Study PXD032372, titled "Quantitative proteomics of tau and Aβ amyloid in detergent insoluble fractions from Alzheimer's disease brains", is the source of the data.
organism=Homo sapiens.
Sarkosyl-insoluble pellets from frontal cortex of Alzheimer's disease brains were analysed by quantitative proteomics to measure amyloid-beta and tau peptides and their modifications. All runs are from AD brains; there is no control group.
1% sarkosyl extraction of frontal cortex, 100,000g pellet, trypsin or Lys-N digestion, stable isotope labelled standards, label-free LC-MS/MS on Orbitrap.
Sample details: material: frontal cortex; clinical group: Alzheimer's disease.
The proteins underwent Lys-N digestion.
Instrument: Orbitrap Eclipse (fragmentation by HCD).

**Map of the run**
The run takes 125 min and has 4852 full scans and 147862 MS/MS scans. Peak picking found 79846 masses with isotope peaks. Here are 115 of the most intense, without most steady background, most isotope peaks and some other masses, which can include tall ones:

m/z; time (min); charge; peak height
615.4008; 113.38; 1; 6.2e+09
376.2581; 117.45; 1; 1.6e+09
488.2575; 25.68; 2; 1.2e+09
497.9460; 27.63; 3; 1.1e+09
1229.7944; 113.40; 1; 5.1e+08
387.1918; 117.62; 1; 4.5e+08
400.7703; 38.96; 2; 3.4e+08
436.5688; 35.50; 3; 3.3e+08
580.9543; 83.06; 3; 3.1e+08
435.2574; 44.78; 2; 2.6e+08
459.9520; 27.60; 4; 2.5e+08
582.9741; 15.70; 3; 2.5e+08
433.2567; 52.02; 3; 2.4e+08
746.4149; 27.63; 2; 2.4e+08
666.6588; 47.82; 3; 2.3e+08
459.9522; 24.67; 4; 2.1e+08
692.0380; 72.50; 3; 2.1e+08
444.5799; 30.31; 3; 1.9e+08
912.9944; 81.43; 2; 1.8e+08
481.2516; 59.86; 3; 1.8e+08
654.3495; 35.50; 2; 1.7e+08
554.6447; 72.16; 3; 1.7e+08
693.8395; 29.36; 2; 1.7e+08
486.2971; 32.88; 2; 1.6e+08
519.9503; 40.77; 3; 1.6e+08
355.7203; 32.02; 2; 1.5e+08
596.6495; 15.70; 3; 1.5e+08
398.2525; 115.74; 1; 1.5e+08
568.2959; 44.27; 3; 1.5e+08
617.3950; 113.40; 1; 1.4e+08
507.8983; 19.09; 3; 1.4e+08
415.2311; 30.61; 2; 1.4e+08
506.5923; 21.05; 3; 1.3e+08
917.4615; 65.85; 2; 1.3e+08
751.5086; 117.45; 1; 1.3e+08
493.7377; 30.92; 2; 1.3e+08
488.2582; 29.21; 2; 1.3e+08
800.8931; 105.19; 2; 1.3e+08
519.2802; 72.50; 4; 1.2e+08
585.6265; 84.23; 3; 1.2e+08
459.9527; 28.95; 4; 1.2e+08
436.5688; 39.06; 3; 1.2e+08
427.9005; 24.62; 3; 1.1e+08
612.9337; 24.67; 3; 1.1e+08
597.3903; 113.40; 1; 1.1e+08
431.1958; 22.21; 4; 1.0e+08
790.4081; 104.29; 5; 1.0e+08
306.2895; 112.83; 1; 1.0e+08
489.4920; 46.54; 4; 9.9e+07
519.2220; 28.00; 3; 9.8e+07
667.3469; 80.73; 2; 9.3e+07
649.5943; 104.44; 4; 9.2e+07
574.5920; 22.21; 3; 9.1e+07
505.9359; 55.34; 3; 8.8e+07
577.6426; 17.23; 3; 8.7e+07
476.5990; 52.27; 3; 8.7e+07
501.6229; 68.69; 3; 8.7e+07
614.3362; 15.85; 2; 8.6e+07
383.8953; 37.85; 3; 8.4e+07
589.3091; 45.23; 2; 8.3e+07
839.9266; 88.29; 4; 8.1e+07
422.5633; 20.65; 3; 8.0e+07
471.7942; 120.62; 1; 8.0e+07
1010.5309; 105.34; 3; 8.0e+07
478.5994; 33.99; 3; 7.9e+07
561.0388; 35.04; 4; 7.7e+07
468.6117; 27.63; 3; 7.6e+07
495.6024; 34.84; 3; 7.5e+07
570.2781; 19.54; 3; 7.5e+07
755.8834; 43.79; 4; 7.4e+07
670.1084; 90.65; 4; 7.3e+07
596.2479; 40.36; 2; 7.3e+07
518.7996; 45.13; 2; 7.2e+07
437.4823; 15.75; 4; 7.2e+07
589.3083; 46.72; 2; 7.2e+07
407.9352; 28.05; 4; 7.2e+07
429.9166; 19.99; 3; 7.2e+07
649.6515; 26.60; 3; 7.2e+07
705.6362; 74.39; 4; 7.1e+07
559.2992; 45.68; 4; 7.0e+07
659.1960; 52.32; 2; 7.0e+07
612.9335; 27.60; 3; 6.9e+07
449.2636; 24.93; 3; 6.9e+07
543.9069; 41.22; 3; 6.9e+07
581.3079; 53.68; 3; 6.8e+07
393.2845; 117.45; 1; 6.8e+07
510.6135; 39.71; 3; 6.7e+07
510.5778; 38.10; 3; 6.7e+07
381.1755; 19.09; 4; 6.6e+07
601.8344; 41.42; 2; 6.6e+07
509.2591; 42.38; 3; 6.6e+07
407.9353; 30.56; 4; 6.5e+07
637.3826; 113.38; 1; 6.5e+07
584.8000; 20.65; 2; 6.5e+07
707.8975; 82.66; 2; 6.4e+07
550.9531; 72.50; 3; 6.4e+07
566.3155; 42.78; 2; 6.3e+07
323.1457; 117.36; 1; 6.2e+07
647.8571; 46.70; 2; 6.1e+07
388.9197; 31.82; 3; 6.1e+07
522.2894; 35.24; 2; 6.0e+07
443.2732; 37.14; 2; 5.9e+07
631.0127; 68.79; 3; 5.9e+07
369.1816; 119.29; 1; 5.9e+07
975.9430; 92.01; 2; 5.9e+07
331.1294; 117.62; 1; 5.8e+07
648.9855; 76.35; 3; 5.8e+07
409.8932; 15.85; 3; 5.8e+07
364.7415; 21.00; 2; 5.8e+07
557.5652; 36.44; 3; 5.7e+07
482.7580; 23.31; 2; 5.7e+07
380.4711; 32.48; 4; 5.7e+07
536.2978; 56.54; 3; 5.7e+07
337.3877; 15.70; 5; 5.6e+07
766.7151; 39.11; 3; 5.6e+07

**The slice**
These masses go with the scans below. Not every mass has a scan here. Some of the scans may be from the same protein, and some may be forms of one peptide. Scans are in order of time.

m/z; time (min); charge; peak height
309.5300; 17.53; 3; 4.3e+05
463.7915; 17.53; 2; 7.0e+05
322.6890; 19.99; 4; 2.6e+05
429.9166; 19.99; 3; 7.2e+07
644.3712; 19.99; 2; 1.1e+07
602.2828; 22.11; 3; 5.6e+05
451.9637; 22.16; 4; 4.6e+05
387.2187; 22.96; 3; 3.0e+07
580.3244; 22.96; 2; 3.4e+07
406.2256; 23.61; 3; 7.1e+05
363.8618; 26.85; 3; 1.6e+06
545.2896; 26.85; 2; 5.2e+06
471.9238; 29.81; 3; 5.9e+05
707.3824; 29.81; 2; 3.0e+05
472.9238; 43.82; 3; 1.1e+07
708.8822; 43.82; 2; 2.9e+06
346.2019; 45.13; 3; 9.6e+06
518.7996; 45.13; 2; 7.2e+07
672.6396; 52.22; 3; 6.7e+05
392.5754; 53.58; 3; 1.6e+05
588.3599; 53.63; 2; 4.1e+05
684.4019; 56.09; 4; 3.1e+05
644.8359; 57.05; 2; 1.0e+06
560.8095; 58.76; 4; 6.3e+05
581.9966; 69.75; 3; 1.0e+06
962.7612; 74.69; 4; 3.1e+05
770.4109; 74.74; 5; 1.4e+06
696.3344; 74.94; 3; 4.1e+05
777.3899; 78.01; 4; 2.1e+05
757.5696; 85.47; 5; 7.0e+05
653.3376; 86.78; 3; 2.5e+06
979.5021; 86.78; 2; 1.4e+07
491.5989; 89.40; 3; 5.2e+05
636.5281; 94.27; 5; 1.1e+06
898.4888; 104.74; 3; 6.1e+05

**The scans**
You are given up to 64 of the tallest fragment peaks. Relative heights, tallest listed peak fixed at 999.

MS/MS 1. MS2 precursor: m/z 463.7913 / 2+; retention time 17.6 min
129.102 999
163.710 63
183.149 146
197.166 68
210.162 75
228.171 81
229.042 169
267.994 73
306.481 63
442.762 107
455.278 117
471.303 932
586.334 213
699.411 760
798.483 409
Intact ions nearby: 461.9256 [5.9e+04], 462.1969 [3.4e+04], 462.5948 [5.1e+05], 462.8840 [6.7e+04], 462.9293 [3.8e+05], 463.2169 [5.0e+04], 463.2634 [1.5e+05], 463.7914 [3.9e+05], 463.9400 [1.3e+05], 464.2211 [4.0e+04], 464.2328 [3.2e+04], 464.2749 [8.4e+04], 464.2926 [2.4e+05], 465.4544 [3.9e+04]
Peptide call: KVIDPKRA
Confidence in the match: very high, 99%
Lower-ranked matches: none
Source protein: Heterogeneous nuclear ribonucleoprotein D0 (HNRNPD, Q14103)
Annotated peaks: 210.162 -> b2-H2O; 228.171 -> b2; 455.278 -> parent-NH3²⁺; 471.303 -> y4; 586.334 -> y5; 699.411 -> y6; 798.483 -> y7

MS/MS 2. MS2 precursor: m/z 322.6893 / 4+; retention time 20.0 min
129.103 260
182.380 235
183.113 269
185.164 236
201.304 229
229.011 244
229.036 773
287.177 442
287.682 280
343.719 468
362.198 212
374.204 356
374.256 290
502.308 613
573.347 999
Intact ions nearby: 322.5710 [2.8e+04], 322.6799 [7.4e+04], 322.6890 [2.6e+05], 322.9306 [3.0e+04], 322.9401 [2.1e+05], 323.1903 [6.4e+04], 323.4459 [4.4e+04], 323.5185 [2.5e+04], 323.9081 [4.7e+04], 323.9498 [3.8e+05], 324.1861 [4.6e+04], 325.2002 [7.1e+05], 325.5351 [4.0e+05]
Peptide call: KSSAEVIAQARK
Confidence in the match: high, 90%
Lower-ranked matches: none
Source protein: Dihydropyrimidinase-related protein 2 (DPYSL2, Q16555)
Annotated peaks: 129.103 -> y1-H2O; 287.177 -> y5²⁺; 343.719 -> y6²⁺; 374.204 -> b4; 502.308 -> y4; 573.347 -> y5

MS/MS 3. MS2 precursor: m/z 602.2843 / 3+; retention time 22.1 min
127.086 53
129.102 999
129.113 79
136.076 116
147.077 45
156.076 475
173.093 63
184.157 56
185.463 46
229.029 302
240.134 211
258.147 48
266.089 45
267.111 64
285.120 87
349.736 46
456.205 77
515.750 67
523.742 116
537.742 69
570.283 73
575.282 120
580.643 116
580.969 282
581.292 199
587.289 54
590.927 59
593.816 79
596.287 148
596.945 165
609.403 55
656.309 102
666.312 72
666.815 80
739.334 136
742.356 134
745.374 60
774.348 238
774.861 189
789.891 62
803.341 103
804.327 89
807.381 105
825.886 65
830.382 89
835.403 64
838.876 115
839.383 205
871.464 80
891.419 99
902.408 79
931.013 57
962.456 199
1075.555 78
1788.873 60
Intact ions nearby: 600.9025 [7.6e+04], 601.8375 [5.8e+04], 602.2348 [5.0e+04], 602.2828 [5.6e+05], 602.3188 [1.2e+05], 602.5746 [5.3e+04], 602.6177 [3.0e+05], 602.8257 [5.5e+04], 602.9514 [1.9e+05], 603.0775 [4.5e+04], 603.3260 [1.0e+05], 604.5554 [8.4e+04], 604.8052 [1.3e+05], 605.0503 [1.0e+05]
Peptide call: KESESVDKVM(ox)DQKEH
Confidence in the match: very high, 99%
Lower-ranked matches: none
Source protein: Heterogeneous nuclear ribonucleoprotein D0 (HNRNPD, Q14103)
Annotated peaks: 156.076 -> y1; 173.093 -> b3²⁺; 240.134 -> b2-H2O; 258.147 -> b2; 267.111 -> y2-H2O; 285.120 -> y2; 456.205 -> b4-H2O; 515.750 -> y8²⁺; 575.282 -> b10²⁺; 596.287 -> parent-H2O³⁺; 656.309 -> y5; 666.312 -> y11²⁺; 666.815 -> y11²⁺ M+1; 742.356 -> y13-CH4SO²⁺; 774.348 -> y13²⁺; 803.341 -> y6; 838.876 -> y14²⁺; 839.383 -> y14²⁺ M+1; 902.408 -> y7

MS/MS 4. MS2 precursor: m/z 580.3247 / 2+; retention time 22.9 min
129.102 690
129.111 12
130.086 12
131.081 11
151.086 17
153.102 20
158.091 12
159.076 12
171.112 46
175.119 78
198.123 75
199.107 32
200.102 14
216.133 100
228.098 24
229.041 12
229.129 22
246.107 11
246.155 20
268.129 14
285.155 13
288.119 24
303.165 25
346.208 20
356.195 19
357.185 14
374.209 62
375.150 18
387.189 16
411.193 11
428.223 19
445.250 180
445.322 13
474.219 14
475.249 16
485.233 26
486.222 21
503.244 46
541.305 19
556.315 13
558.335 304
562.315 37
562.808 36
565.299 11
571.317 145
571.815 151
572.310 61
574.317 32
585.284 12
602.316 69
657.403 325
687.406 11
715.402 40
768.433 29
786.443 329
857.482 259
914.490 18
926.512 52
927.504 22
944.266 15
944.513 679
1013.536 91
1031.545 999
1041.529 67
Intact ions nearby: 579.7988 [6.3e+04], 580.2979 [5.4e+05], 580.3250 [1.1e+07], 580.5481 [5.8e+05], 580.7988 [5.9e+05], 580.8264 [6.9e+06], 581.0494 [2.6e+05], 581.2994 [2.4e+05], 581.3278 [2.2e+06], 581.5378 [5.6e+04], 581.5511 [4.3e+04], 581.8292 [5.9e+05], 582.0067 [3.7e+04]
Peptide call: KSSAEVIAQAR
Confidence in the match: very high, 99%
Lower-ranked matches: none
Source protein: Dihydropyrimidinase-related protein 2 (DPYSL2, Q16555)
Annotated peaks: 131.081 -> int. SA-CO; 158.091 -> y1-NH3; 159.076 -> int. SA; 175.119 -> y1; 198.123 -> b2-H2O; 199.107 -> b2-NH3; 200.102 -> int. AQ; 216.133 -> b2; 228.098 -> int. SSA-H2O; 229.129 -> y2-NH3; 246.107 -> int. SSA; 246.155 -> y2; 285.155 -> b3-H2O; 288.119 -> int. SAE; 303.165 -> b3; 356.195 -> b4-H2O; 357.185 -> y3-NH3; 375.150 -> int. SSAE; 387.189 -> int. SAEV; 428.223 -> y4-NH3; 445.250 -> y4; 475.249 -> a5; 485.233 -> b5-H2O; 486.222 -> b5-NH3; 503.244 -> b5; 541.305 -> y5-NH3; 558.335 -> y5; 571.317 -> parent-H2O²⁺; 571.815 -> parent-NH3²⁺; 574.317 -> a6; 585.284 -> b6-NH3; 602.316 -> b6; 657.403 -> y6; 687.406 -> a7; 715.402 -> b7; 857.482 -> y8; 914.490 -> b9; 926.512 -> y9-H2O; 944.513 -> y9; 1013.536 -> y10-H2O; 1031.545 -> y10

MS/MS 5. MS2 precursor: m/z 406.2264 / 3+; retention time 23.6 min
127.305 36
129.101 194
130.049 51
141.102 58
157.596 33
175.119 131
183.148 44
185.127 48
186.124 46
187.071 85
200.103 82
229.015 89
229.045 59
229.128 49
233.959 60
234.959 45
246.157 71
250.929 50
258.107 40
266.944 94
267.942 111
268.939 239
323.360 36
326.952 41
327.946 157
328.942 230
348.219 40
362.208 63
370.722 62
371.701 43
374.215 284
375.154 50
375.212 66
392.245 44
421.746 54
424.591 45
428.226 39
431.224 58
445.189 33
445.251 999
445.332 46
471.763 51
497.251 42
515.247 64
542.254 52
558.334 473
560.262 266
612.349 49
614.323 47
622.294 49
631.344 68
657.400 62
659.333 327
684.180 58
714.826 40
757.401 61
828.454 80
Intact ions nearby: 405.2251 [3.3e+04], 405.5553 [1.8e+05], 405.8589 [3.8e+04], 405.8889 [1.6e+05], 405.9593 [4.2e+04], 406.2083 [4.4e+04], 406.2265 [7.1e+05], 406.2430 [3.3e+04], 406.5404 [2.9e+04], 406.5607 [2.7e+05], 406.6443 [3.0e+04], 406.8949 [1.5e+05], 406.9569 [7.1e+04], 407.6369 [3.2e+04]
Peptide call: (cam)-KSSAEVIAQAR
Confidence in the match: very low, 35%
Lower-ranked matches: K(cam)SSAEVIAQAR (very low, 30%); KSSAE(cam)VIAQAR (very low, 5%)
These differ only in where the modification sits.
Source protein: Dihydropyrimidinase-related protein 2 (DPYSL2, Q16555), if the peptide is right
Annotated peaks under the best match: 175.119 -> y1; 185.127 -> int. IA; 186.124 -> b1; 200.103 -> int. AQ; 229.128 -> y2-NH3; 246.157 -> y2; 374.215 -> y3; 375.154 -> int. SSAE; 428.226 -> y4-NH3; 431.224 -> b4; 445.251 -> y4; 542.254 -> b5-H2O; 558.334 -> y5; 560.262 -> b5; 631.344 -> a6; 657.400 -> y6; 659.333 -> b6

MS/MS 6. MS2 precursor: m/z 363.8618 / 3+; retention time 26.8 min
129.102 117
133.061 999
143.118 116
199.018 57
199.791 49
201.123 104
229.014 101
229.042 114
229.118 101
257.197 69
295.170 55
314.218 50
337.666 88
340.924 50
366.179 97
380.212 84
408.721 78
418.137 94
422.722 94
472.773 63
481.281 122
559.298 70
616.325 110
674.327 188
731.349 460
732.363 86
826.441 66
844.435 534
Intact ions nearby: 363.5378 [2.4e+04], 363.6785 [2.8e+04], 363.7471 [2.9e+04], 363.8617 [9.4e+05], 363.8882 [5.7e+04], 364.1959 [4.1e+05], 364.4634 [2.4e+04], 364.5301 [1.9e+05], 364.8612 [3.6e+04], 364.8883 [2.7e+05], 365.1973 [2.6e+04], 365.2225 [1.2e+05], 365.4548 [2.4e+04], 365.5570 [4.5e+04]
Peptide call: KKC(cam)AADLGLN
Confidence in the match: very high, 98%
Lower-ranked matches: none
Source protein: Adenosine 5'-monophosphoramidase HINT1 (HINT1, P49773)
Annotated peaks: 129.102 -> b2²⁺; 133.061 -> y1; 229.118 -> y2-NH3; 257.197 -> b2; 337.666 -> b6²⁺; 418.137 -> int. C(cam)AAD; 422.722 -> b8²⁺; 559.298 -> b5; 674.327 -> b6; 844.435 -> b8

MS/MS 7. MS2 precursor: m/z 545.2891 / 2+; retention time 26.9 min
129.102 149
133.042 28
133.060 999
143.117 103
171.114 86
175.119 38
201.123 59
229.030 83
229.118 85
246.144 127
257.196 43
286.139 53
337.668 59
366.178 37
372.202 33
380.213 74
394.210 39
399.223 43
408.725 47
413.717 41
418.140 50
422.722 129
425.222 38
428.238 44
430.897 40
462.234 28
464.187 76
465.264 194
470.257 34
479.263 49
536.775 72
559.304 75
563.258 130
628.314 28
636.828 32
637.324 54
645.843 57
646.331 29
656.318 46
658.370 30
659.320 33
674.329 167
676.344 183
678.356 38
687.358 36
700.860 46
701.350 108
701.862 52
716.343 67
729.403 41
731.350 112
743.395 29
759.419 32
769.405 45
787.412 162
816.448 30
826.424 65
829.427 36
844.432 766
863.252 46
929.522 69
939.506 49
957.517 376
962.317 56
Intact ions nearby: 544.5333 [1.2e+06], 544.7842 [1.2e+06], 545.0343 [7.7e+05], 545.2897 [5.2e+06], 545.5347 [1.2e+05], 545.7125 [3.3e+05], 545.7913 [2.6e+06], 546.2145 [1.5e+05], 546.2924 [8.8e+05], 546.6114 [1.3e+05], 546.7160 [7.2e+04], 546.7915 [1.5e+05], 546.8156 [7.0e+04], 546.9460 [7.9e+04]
Same neutral mass as scan 6, at another charge and at about the same time. The peaks in common include that scan's b2, b5, b6, b6²⁺, b8, b8²⁺ and y1.
Peptide call: KKC(cam)AADLGLN
Confidence in the match: very high, 99%
Lower-ranked matches: none
Source protein: Adenosine 5'-monophosphoramidase HINT1 (HINT1, P49773)
Annotated peaks: 133.042 -> C(cam) immonium; 133.060 -> y1; 143.117 -> int. LG-CO; 171.114 -> int. LG; 229.118 -> y2-NH3; 246.144 -> y2; 257.196 -> b2; 286.139 -> y3-NH3; 337.668 -> b6²⁺; 394.210 -> b7²⁺; 399.223 -> int. DLGL; 413.717 -> b8-H2O²⁺; 418.140 -> int. C(cam)AAD; 422.722 -> b8²⁺; 470.257 -> b4-H2O; 479.263 -> b9²⁺; 536.775 -> parent-NH3²⁺; 559.304 -> b5; 646.331 -> a6; 656.318 -> b6-H2O; 674.329 -> b6; 759.419 -> a7; 769.405 -> b7-H2O; 787.412 -> b7; 826.424 -> b8-H2O; 844.432 -> b8; 929.522 -> a9; 939.506 -> b9-H2O; 957.517 -> b9

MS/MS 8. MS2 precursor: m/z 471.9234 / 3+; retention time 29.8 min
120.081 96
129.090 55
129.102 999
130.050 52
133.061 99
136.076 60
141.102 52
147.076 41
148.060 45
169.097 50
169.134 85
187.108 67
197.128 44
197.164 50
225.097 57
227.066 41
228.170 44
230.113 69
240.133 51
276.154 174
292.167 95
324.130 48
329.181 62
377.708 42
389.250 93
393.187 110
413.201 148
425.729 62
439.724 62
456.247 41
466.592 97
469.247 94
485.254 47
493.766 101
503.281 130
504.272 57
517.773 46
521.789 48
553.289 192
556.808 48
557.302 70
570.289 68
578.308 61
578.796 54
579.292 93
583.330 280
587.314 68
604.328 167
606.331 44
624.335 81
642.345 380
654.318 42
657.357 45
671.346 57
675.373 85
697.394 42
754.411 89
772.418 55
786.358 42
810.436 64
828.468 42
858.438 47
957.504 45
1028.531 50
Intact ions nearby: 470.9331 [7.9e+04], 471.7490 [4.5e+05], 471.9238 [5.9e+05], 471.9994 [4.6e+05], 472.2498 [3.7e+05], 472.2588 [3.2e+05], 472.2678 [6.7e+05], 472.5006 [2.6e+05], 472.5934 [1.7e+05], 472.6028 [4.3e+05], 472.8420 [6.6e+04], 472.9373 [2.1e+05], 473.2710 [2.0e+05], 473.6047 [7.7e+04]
Peptide call: KTPVTDPATGAVKE
Confidence in the match: high, 90%
Lower-ranked matches: none
Source protein: Very long-chain specific acyl-CoA dehydrogenase, mitochondrial (ACADVL, P49748)
Annotated peaks: 130.050 -> y1-H2O; 148.060 -> y1; 230.113 -> int. ATG; 276.154 -> y2; 329.181 -> y7-H2O²⁺; 377.708 -> y8-H2O²⁺; 413.201 -> int. PVTD; 456.247 -> b9²⁺; 503.281 -> y5; 604.328 -> y6; 624.335 -> b6-H2O; 642.345 -> b6; 657.357 -> y7-H2O; 675.373 -> y7; 754.411 -> y8-H2O; 772.418 -> y8; 810.436 -> b8

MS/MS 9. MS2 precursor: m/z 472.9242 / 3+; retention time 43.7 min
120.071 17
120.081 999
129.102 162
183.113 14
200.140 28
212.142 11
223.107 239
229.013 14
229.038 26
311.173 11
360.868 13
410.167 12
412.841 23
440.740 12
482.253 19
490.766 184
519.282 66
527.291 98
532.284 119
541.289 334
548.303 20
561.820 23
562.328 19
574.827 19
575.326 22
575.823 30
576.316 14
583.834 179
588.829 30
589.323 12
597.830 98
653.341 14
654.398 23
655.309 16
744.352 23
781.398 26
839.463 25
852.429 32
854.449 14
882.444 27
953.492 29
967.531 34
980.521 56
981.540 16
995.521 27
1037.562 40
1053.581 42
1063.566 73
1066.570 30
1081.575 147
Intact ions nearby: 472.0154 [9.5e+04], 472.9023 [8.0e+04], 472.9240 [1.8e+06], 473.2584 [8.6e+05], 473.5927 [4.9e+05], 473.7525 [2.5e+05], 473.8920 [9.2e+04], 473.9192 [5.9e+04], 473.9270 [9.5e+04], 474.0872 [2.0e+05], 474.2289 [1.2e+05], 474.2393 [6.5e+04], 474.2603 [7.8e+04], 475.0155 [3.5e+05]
Peptide call: KAQVARPGGDTIFG
Confidence in the match: high, 90%
Lower-ranked matches: none
Source protein: Adenosine 5'-monophosphoramidase HINT1 (HINT1, P49773)
Annotated peaks: 120.081 -> F immonium; 183.113 -> b2-NH3; 200.140 -> b2; 223.107 -> y2; 311.173 -> b3-NH3; 482.253 -> b10-NH3²⁺; 490.766 -> b10²⁺; 532.284 -> b11-H2O²⁺; 541.289 -> b11²⁺; 588.829 -> b12-H2O²⁺; 589.323 -> b12-NH3²⁺; 597.830 -> b12²⁺; 654.398 -> b6; 980.521 -> b10; 1053.581 -> a11; 1063.566 -> b11-H2O; 1081.575 -> b11

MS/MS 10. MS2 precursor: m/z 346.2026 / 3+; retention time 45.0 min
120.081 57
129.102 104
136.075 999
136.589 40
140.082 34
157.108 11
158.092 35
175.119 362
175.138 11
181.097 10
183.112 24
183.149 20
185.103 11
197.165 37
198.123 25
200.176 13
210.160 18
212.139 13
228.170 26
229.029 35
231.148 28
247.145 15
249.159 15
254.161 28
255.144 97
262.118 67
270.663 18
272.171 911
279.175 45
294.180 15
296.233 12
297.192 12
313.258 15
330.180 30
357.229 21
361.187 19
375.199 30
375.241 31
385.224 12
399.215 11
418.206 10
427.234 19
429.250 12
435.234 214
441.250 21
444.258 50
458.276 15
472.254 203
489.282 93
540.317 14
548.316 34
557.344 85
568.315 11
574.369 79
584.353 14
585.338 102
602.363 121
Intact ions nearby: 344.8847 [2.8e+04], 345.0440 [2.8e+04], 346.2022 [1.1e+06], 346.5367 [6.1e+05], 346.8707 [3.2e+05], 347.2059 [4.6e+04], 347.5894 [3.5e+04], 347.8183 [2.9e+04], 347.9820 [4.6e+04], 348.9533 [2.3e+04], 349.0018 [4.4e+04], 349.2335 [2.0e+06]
Peptide call: KVFNLYPR
Confidence in the match: very high, 99%
Lower-ranked matches: none
Source protein: Dihydropyrimidinase-related protein 2 (DPYSL2, Q16555)
Annotated peaks: 120.081 -> F immonium; 136.075 -> Y immonium; 136.589 -> y2²⁺; 157.108 -> y1-H2O; 158.092 -> y1-NH3; 175.119 -> y1; 200.176 -> a2; 210.160 -> b2-H2O; 228.170 -> b2; 247.145 -> int. VF; 254.161 -> y2-H2O; 255.144 -> y2-NH3; 262.118 -> int. FN; 272.171 -> y2; 357.229 -> b3-H2O; 361.187 -> int. VFN; 375.199 -> int. FNL; 375.241 -> b3; 418.206 -> y3-NH3; 435.234 -> y3; 472.254 -> b4-NH3; 489.282 -> b4; 548.316 -> y4; 574.369 -> a5; 584.353 -> b5-H2O; 585.338 -> b5-NH3; 602.363 -> b5

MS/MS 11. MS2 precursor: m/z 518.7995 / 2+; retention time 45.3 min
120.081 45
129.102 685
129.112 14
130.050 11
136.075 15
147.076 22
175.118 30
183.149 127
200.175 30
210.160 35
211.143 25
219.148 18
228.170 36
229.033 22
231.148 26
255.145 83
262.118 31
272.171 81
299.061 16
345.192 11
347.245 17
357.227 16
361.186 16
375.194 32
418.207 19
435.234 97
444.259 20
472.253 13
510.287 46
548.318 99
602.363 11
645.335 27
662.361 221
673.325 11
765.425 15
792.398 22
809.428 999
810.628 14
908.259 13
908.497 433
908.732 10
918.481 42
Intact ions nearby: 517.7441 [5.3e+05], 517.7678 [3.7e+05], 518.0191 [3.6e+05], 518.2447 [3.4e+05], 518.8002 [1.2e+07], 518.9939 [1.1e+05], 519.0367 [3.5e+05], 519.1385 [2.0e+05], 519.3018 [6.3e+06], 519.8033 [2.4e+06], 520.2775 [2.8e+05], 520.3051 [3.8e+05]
The same neutral mass as scan 10, in a different charge state and at about the same time. The peaks in common include that scan's b2, b5, y1, y2, y3 and y4.
Peptide call: KVFNLYPR
Confidence in the match: very high, 99%
Lower-ranked matches: none
Source protein: Dihydropyrimidinase-related protein 2 (DPYSL2, Q16555)
Annotated peaks: 120.081 -> F immonium; 129.112 -> R immonium; 136.075 -> Y immonium; 175.118 -> y1; 200.175 -> a2; 210.160 -> b2-H2O; 211.143 -> b2-NH3; 228.170 -> b2; 255.145 -> y2-NH3; 262.118 -> int. FN; 272.171 -> y2; 347.245 -> a3; 357.227 -> b3-H2O; 361.186 -> int. VFN; 418.207 -> y3-NH3; 435.234 -> y3; 472.253 -> b4-NH3; 510.287 -> parent-NH3²⁺; 548.318 -> y4; 602.363 -> b5; 645.335 -> y5-NH3; 662.361 -> y5; 765.425 -> b6; 792.398 -> y6-NH3; 809.428 -> y6; 908.497 -> y7

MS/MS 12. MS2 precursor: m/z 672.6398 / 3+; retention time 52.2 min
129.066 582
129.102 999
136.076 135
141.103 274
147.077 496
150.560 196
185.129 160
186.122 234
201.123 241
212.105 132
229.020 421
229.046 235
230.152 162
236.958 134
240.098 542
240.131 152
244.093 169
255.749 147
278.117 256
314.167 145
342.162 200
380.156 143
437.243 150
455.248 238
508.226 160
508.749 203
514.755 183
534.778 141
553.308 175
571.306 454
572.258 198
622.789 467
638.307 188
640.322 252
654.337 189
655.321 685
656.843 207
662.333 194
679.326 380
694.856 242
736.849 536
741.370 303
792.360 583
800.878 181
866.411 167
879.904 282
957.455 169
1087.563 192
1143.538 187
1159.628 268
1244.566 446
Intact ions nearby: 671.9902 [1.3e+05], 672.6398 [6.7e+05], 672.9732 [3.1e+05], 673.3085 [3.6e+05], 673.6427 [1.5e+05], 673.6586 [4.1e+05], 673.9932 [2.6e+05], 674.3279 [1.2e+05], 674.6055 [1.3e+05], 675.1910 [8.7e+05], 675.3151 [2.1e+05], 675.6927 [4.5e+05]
Peptide call: EQGTQDITDASERGLHMQ
Confidence in the match: very high, 99%
Lower-ranked matches: none
Source protein: Neurocan core protein (NCAN, O14594)
Annotated peaks: 129.066 -> y1-H2O; 147.077 -> y1; 240.098 -> b2-H2O; 278.117 -> y2; 514.755 -> y9²⁺; 572.258 -> y10²⁺; 622.789 -> y11²⁺; 679.326 -> y12²⁺; 736.849 -> y13²⁺; 741.370 -> y6; 792.360 -> b15-H2O²⁺; 800.878 -> y14²⁺; 879.904 -> y16²⁺; 957.455 -> y8; 1143.538 -> y10; 1244.566 -> y11

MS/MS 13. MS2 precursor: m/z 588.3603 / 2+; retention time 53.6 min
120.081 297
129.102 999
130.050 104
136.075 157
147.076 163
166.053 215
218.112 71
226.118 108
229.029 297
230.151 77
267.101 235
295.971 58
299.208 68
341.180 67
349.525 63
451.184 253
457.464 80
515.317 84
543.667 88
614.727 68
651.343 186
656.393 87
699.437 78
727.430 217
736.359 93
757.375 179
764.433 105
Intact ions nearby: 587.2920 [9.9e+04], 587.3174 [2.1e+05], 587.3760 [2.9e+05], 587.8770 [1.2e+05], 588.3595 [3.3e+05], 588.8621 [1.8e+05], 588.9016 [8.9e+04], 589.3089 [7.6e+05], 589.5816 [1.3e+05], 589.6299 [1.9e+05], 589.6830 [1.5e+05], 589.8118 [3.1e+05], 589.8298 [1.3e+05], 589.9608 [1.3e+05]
Peptide call: KGILLFGTKAQ
Confidence in the match: very high, 99%
Lower-ranked matches: none
Source protein: Very long-chain specific acyl-CoA dehydrogenase, mitochondrial (ACADVL, P49748)
Annotated peaks: 120.081 -> F immonium; 130.050 -> y1-NH3; 147.076 -> y1; 218.112 -> y2; 299.208 -> b3; 515.317 -> b10²⁺; 651.343 -> y6; 764.433 -> y7

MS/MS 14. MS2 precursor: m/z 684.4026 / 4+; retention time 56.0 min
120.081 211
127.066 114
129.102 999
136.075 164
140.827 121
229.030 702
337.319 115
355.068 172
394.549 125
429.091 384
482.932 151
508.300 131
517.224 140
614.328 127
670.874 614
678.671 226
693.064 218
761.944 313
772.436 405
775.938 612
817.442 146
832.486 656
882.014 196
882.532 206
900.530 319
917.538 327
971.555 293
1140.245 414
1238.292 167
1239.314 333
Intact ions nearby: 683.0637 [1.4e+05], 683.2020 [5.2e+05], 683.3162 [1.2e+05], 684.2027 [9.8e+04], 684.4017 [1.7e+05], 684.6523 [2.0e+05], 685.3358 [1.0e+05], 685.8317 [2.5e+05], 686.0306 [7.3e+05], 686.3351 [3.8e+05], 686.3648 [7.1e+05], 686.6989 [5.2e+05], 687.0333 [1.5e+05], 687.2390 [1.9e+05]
Peptide call: KVRTASGQRQDLPILVAKDNVVRVA at M+1
Confidence in the match: high, 90%
Lower-ranked matches: none
Source protein: Neurocan core protein (NCAN, O14594)
Annotated peaks: 614.328 -> b11²⁺; 670.874 -> b12²⁺; 693.064 -> b19³⁺; 772.436 -> y7; 775.938 -> b14²⁺; 832.486 -> b15²⁺; 882.014 -> b16²⁺; 882.532 -> y8-H2O; 900.530 -> y8; 917.538 -> b17²⁺; 971.555 -> y9

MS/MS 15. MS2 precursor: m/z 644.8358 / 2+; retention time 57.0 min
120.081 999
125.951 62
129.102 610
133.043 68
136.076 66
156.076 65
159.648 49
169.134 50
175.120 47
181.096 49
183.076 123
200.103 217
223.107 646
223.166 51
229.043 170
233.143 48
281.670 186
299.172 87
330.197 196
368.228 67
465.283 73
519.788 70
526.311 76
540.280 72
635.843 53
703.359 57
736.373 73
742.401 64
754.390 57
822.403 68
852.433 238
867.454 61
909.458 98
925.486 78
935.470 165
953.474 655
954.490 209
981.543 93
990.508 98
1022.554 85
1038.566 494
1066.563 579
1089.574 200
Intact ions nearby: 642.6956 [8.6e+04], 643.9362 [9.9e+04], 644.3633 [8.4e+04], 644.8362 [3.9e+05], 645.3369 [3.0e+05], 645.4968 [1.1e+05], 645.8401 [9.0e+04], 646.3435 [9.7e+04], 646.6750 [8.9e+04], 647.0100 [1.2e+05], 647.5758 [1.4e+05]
Relative to scan 9, the neutral mass is about 128.09 Da lighter. Shared peaks include that scan's y2. Moved by the same mass: that scan's b6 to 526.311 (b5 here), b10 to 852.433 (b9 here), b11 to 953.474 (b10 here).
Peptide call: AQVARPGGDTIFG
Confidence in the match: very high, 99%
Lower-ranked matches: none
Source protein: Adenosine 5'-monophosphoramidase HINT1 (HINT1, P49773)
Annotated peaks: 120.081 -> F immonium; 183.076 -> b2-NH3; 200.103 -> b2; 223.107 -> y2; 299.172 -> b3; 526.311 -> b5; 852.433 -> b9; 925.486 -> a10; 935.470 -> b10-H2O; 953.474 -> b10; 990.508 -> y10; 1038.566 -> a11; 1066.563 -> b11; 1089.574 -> y11

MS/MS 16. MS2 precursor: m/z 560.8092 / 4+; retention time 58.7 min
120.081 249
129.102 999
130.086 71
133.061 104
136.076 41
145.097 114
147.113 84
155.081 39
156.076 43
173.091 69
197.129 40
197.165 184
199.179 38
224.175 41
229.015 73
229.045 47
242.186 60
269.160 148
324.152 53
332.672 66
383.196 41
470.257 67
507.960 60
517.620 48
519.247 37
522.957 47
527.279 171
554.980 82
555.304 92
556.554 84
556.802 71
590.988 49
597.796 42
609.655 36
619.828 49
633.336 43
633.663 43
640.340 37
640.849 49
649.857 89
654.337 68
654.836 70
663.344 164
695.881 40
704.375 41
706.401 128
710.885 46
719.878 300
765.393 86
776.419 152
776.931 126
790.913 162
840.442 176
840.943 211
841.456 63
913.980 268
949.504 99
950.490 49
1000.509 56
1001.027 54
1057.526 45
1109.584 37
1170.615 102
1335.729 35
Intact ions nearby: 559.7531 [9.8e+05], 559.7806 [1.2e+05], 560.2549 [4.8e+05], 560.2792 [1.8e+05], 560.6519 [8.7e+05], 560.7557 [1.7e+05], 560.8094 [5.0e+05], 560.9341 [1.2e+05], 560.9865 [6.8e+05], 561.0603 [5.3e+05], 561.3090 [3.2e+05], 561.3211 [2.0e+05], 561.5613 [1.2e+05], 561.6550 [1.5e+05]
Peptide call: KITAFVVERGFGGITHGPPEK
Confidence in the match: very high, 99%
Lower-ranked matches: none
Source protein: Very long-chain specific acyl-CoA dehydrogenase, mitochondrial (ACADVL, P49748)
Annotated peaks: 120.081 -> F immonium; 129.102 -> y1-H2O; 130.086 -> y1-NH3; 147.113 -> y1; 224.175 -> b2-H2O; 242.186 -> b2; 324.152 -> int. PPE; 332.672 -> y6²⁺; 383.196 -> y7²⁺; 470.257 -> y4; 527.279 -> y5; 556.554 -> parent-NH3⁴⁺; 556.802 -> parent-NH3⁴⁺ M+1; 590.988 -> b17³⁺; 609.655 -> y17³⁺; 633.336 -> y18³⁺; 765.393 -> y7; 790.913 -> y15²⁺; 840.442 -> y16²⁺; 840.943 -> y16²⁺ M+1; 913.980 -> y17²⁺; 949.504 -> y18²⁺

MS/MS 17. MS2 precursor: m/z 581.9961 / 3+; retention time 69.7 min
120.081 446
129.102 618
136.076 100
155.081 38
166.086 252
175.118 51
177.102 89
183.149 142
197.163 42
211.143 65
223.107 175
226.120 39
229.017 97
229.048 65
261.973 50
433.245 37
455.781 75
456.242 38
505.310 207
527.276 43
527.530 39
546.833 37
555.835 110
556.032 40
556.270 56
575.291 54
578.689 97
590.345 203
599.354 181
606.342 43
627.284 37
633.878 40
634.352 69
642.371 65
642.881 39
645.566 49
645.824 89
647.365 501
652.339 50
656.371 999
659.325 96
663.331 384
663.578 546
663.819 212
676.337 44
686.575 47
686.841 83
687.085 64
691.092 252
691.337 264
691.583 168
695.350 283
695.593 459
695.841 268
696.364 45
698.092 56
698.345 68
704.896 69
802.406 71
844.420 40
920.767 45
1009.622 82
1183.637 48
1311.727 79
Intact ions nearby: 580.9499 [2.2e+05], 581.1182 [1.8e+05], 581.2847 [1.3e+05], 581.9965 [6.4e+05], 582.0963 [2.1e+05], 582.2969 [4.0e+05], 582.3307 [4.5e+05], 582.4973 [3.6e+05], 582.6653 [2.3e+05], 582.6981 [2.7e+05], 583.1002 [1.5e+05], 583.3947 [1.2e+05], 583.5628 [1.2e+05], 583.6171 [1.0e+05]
Peptide call: KALVERGGVVTSNPLGF
Confidence in the match: very high, 99%
Lower-ranked matches: none
Source protein: Very long-chain specific acyl-CoA dehydrogenase, mitochondrial (ACADVL, P49748)
Annotated peaks: 120.081 -> F immonium; 166.086 -> y1; 223.107 -> y2; 433.245 -> y4; 455.781 -> b9²⁺; 505.310 -> b10²⁺; 546.833 -> b11-H2O²⁺; 555.835 -> b11²⁺; 590.345 -> b12-H2O²⁺; 599.354 -> b12²⁺; 647.365 -> b13-H2O²⁺; 656.371 -> b13²⁺; 704.896 -> b14²⁺; 1009.622 -> b10; 1311.727 -> b13

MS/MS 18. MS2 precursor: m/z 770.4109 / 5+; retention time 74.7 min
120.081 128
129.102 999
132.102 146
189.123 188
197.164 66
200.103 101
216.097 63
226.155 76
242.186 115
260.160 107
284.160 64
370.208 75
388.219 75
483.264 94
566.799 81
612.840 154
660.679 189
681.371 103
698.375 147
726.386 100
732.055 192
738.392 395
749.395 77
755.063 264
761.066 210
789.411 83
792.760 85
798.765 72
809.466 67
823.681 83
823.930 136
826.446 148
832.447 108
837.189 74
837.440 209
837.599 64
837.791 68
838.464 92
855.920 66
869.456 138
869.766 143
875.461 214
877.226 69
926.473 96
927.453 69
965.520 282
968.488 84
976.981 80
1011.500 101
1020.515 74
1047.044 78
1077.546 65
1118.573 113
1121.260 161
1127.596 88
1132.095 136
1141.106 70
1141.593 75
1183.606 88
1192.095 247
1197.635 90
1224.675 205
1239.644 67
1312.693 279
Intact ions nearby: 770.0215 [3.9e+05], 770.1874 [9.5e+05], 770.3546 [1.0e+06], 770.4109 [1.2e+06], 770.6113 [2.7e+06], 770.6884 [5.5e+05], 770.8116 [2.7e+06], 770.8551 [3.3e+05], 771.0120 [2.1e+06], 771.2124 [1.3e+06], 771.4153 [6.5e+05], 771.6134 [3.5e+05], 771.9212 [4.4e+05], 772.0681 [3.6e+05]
Peptide call: KIPKPGPRSGRFSC(cam)EPAGGLTSLTEPPKGPGFGVQAGL
Confidence in the match: high, 90%
Lower-ranked matches: none
Source protein: NADH dehydrogenase [ubiquinone] flavoprotein 2, mitochondrial (NDUFV2, P19404)
Annotated peaks: 120.081 -> F immonium; 132.102 -> y1; 189.123 -> y2; 242.186 -> b2; 260.160 -> y3; 370.208 -> y4-H2O; 388.219 -> y4; 612.840 -> y13²⁺; 660.679 -> b19³⁺; 698.375 -> b20³⁺; 732.055 -> b21³⁺; 761.066 -> b22³⁺; 798.765 -> b23³⁺; 832.447 -> b24³⁺; 869.456 -> y18-H2O²⁺; 875.461 -> b25³⁺; 1047.044 -> b20²⁺; 1121.260 -> b33³⁺; 1132.095 -> b22-H2O²⁺; 1141.106 -> b22²⁺; 1197.635 -> b23²⁺; 1224.675 -> y13; 1239.644 -> b37³⁺; 1312.693 -> b25²⁺

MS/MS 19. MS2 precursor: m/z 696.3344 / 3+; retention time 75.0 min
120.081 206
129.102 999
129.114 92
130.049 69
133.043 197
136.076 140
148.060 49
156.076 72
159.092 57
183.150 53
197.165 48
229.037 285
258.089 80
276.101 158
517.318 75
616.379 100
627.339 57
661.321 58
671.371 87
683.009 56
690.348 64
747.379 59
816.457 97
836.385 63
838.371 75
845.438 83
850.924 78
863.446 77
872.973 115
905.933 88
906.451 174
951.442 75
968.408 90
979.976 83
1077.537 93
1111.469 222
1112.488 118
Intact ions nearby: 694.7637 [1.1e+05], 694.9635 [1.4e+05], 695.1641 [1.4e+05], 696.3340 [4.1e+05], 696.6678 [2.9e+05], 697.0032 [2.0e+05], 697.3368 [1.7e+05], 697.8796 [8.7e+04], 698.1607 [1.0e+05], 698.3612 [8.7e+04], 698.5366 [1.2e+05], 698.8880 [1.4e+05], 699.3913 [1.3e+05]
Peptide call: KQFLVC(cam)SIC(cam)LDRYQC(cam)P
Confidence in the match: high, 90%
Lower-ranked matches: none
Source protein: Tripartite motif-containing protein 3 (TRIM3, O75382)
Annotated peaks: 120.081 -> b2-H2O²⁺; 129.114 -> R immonium; 133.043 -> C(cam) immonium; 136.076 -> Y immonium; 258.089 -> y2-H2O; 276.101 -> y2; 517.318 -> b4; 616.379 -> b5; 845.438 -> b7-H2O; 863.446 -> b7; 906.451 -> b14²⁺; 951.442 -> y7; 1111.469 -> y8

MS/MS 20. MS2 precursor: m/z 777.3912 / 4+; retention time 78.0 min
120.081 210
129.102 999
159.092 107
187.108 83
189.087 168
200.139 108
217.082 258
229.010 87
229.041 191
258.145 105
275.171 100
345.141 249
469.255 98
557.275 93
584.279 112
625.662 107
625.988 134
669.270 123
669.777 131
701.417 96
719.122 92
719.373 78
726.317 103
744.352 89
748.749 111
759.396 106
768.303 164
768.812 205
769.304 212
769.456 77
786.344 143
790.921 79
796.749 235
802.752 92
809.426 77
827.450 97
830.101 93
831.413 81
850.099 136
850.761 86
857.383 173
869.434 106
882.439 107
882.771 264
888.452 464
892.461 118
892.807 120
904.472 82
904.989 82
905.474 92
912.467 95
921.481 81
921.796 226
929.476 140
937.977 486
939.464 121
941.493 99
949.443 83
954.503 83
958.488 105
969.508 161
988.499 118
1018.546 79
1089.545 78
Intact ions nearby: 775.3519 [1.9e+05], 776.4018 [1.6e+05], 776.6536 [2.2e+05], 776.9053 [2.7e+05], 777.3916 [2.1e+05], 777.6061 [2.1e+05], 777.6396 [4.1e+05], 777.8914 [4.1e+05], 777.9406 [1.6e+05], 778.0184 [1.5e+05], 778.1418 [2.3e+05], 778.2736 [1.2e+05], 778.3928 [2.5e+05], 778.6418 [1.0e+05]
Peptide call: KYHIQVC(cam)TTTPC(cam)MLRNSDSILEAIQK
Confidence in the match: low, 60%
Lower-ranked matches: none
Source protein: NADH dehydrogenase [ubiquinone] flavoprotein 2, mitochondrial (NDUFV2, P19404), if the peptide is right
Annotated peaks: 129.102 -> y1-H2O; 258.145 -> y2-NH3; 275.171 -> y2; 557.275 -> b9-H2O²⁺; 625.662 -> y16³⁺; 701.417 -> y6; 809.426 -> y14²⁺; 929.476 -> b7; 937.977 -> y16²⁺; 988.499 -> y17²⁺; 1089.545 -> y19²⁺

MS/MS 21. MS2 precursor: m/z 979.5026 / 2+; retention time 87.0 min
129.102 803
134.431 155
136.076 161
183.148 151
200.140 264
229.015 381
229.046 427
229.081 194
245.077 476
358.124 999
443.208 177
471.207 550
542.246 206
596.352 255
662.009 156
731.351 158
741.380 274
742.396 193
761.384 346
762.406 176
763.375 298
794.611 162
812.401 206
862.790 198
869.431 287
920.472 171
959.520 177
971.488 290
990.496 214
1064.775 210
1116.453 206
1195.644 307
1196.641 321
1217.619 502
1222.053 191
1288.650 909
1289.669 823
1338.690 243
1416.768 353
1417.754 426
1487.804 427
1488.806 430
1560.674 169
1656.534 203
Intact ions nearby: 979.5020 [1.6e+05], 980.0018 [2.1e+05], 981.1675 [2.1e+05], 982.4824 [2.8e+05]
Against scan 9, the neutral mass is about 541.24 Da heavier. Shifted by that mass, divided by the ion's charge: that scan's b2 to 741.380 (b7 here), b6 to 1195.644 (b11 here), b10²⁺ to 761.384 (b15²⁺ here).
Peptide call: (ac)-ADEIAKAQVARPGGDTIFG
Confidence in the match: very high, 99%
Lower-ranked matches: none
Source protein: Adenosine 5'-monophosphoramidase HINT1 (HINT1, P49773)
Annotated peaks: 200.140 -> int. AK; 229.081 -> b2; 245.077 -> int. DE; 358.124 -> b3; 471.207 -> b4; 542.246 -> b5; 741.380 -> b7; 761.384 -> b15²⁺; 763.375 -> y8; 869.431 -> b8; 990.496 -> y10; 1195.644 -> b11; 1196.641 -> b11 M+1; 1217.619 -> y12; 1288.650 -> y13; 1416.768 -> y14; 1487.804 -> y15; 1488.806 -> y15 M+1

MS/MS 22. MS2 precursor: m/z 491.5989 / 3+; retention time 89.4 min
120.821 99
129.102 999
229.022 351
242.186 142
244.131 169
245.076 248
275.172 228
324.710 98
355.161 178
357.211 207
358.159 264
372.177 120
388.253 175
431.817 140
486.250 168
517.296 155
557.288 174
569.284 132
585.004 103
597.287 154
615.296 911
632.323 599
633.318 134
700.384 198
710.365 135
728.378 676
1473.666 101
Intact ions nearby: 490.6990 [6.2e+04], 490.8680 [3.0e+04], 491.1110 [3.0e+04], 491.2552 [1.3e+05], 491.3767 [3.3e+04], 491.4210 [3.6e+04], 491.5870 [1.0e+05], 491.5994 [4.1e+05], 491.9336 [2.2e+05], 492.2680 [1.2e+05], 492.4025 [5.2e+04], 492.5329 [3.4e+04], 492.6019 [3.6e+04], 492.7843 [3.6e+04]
Peptide call: KDIEEIIDELKAG
Confidence in the match: very high, 99%
Lower-ranked matches: none
Source protein: NADH dehydrogenase [ubiquinone] flavoprotein 2, mitochondrial (NDUFV2, P19404)
Annotated peaks: 242.186 -> int. LK; 244.131 -> b2; 245.076 -> int. DE; 275.172 -> y3; 357.211 -> b3; 358.159 -> int. DIE; 372.177 -> int. IEE; 388.253 -> y4; 486.250 -> b4; 517.296 -> y5; 597.287 -> b5-H2O; 615.296 -> b5; 632.323 -> y6; 700.384 -> a6; 710.365 -> b6-H2O; 728.378 -> b6

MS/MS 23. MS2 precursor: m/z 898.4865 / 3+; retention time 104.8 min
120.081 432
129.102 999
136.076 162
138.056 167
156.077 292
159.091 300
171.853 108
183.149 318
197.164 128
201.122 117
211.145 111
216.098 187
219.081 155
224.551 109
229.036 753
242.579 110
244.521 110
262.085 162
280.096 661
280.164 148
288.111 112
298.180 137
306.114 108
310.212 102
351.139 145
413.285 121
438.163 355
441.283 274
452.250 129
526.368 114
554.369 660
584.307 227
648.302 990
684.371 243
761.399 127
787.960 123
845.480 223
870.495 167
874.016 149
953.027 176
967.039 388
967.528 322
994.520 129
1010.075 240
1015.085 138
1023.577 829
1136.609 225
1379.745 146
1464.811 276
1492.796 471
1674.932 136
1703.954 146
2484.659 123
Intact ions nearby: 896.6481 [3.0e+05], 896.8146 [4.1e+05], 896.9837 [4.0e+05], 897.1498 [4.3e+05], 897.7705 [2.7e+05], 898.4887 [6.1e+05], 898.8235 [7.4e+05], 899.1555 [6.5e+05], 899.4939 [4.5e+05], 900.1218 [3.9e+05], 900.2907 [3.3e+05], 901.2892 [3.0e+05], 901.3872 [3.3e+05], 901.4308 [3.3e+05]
Peptide call: KAAAVLPVLDLAQRQN(deam)GWLPISAM(ox)N
Confidence in the match: moderate, 80%
Lower-ranked matches: none
Source protein: NADH dehydrogenase [ubiquinone] flavoprotein 2, mitochondrial (NDUFV2, P19404), if the peptide is right
Annotated peaks: 159.091 -> W immonium; 216.098 -> y2-CH4SO; 262.085 -> y2-H2O; 280.096 -> y2; 306.114 -> int. SAM(ox); 310.212 -> int. VLP; 351.139 -> y3; 413.285 -> a5; 438.163 -> y4; 441.283 -> b5; 526.368 -> a6; 554.369 -> b6; 584.307 -> y6-CH4SO; 648.302 -> y6; 761.399 -> y7; 787.960 -> b15²⁺; 845.480 -> b16²⁺; 967.039 -> b18²⁺; 1015.085 -> b19-NH3²⁺; 1023.577 -> b19²⁺

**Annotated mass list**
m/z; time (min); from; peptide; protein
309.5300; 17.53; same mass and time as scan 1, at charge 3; KVIDPKRA; HNRNPD
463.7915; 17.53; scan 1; KVIDPKRA; HNRNPD
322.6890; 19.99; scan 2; KSSAEVIAQARK; DPYSL2
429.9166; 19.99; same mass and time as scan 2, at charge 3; KSSAEVIAQARK; DPYSL2
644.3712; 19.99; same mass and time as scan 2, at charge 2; KSSAEVIAQARK; DPYSL2
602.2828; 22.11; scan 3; KESESVDKVM(ox)DQKEH; HNRNPD
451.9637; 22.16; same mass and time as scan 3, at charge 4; KESESVDKVM(ox)DQKEH; HNRNPD
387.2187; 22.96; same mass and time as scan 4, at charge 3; KSSAEVIAQAR; DPYSL2
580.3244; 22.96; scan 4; KSSAEVIAQAR; DPYSL2
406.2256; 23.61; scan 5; (cam)-KSSAEVIAQAR (only a guess); DPYSL2, if the peptide is right
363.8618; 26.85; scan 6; KKC(cam)AADLGLN; HINT1
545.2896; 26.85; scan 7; KKC(cam)AADLGLN; HINT1
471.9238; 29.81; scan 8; KTPVTDPATGAVKE; ACADVL
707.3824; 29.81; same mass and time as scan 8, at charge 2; KTPVTDPATGAVKE; ACADVL
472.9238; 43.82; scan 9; KAQVARPGGDTIFG; HINT1
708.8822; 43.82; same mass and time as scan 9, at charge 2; KAQVARPGGDTIFG; HINT1
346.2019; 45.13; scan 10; KVFNLYPR; DPYSL2
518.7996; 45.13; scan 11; KVFNLYPR; DPYSL2
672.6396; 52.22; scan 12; EQGTQDITDASERGLHMQ; NCAN
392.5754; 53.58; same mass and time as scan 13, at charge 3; KGILLFGTKAQ; ACADVL
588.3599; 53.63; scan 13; KGILLFGTKAQ; ACADVL
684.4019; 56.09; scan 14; KVRTASGQRQDLPILVAKDNVVRVA at M+1; NCAN
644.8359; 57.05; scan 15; AQVARPGGDTIFG; HINT1
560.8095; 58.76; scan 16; KITAFVVERGFGGITHGPPEK; ACADVL
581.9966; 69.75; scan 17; KALVERGGVVTSNPLGF; ACADVL
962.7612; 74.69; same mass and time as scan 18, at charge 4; KIPKPGPRSGRFSC(cam)EPAGGLTSLTEPPKGPGFGVQAGL; NDUFV2
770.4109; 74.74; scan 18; KIPKPGPRSGRFSC(cam)EPAGGLTSLTEPPKGPGFGVQAGL; NDUFV2
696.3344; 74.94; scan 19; KQFLVC(cam)SIC(cam)LDRYQC(cam)P; TRIM3
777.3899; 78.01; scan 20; KYHIQVC(cam)TTTPC(cam)MLRNSDSILEAIQK (uncertain); NDUFV2, if the peptide is right
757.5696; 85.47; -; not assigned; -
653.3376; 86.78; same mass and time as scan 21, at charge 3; (ac)-ADEIAKAQVARPGGDTIFG; HINT1
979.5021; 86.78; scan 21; (ac)-ADEIAKAQVARPGGDTIFG; HINT1
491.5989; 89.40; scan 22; KDIEEIIDELKAG; NDUFV2
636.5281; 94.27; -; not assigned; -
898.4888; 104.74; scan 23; KAAAVLPVLDLAQRQN(deam)GWLPISAM(ox)N (uncertain); NDUFV2, if the peptide is right

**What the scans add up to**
- Scans 1 and 3: 2 peptides of Heterogeneous nuclear ribonucleoprotein D0 (HNRNPD, Q14103). These scans cover residues 146-160 and 165-172 of its 355 residues.
- Scans 2, 4, 10 and 11: 3 peptides of Dihydropyrimidinase-related protein 2 (DPYSL2, Q16555). These scans cover residues 258-269 and 390-397 of its 572 residues. Scan 5 may belong here too.
- Scans 6, 7, 9, 15 and 21: 4 peptides of Adenosine 5'-monophosphoramidase HINT1 (HINT1, P49773). These scans cover residues 2-20 and 82-91 of its 126 residues.
- Scans 8, 13, 16 and 17: 4 peptides of Very long-chain specific acyl-CoA dehydrogenase, mitochondrial (ACADVL, P49748). These scans cover residues 187-197, 264-298 and 639-655 of its 655 residues.
- Scans 12 and 14: 2 peptides of Neurocan core protein (NCAN, O14594). These scans cover residues 23-40 and 80-104 of its 1321 residues.
- Scans 18 and 22: 2 peptides of NADH dehydrogenase [ubiquinone] flavoprotein 2, mitochondrial (NDUFV2, P19404). These scans cover residues 199-249 of its 249 residues. Scans 20 and 23 may belong here too.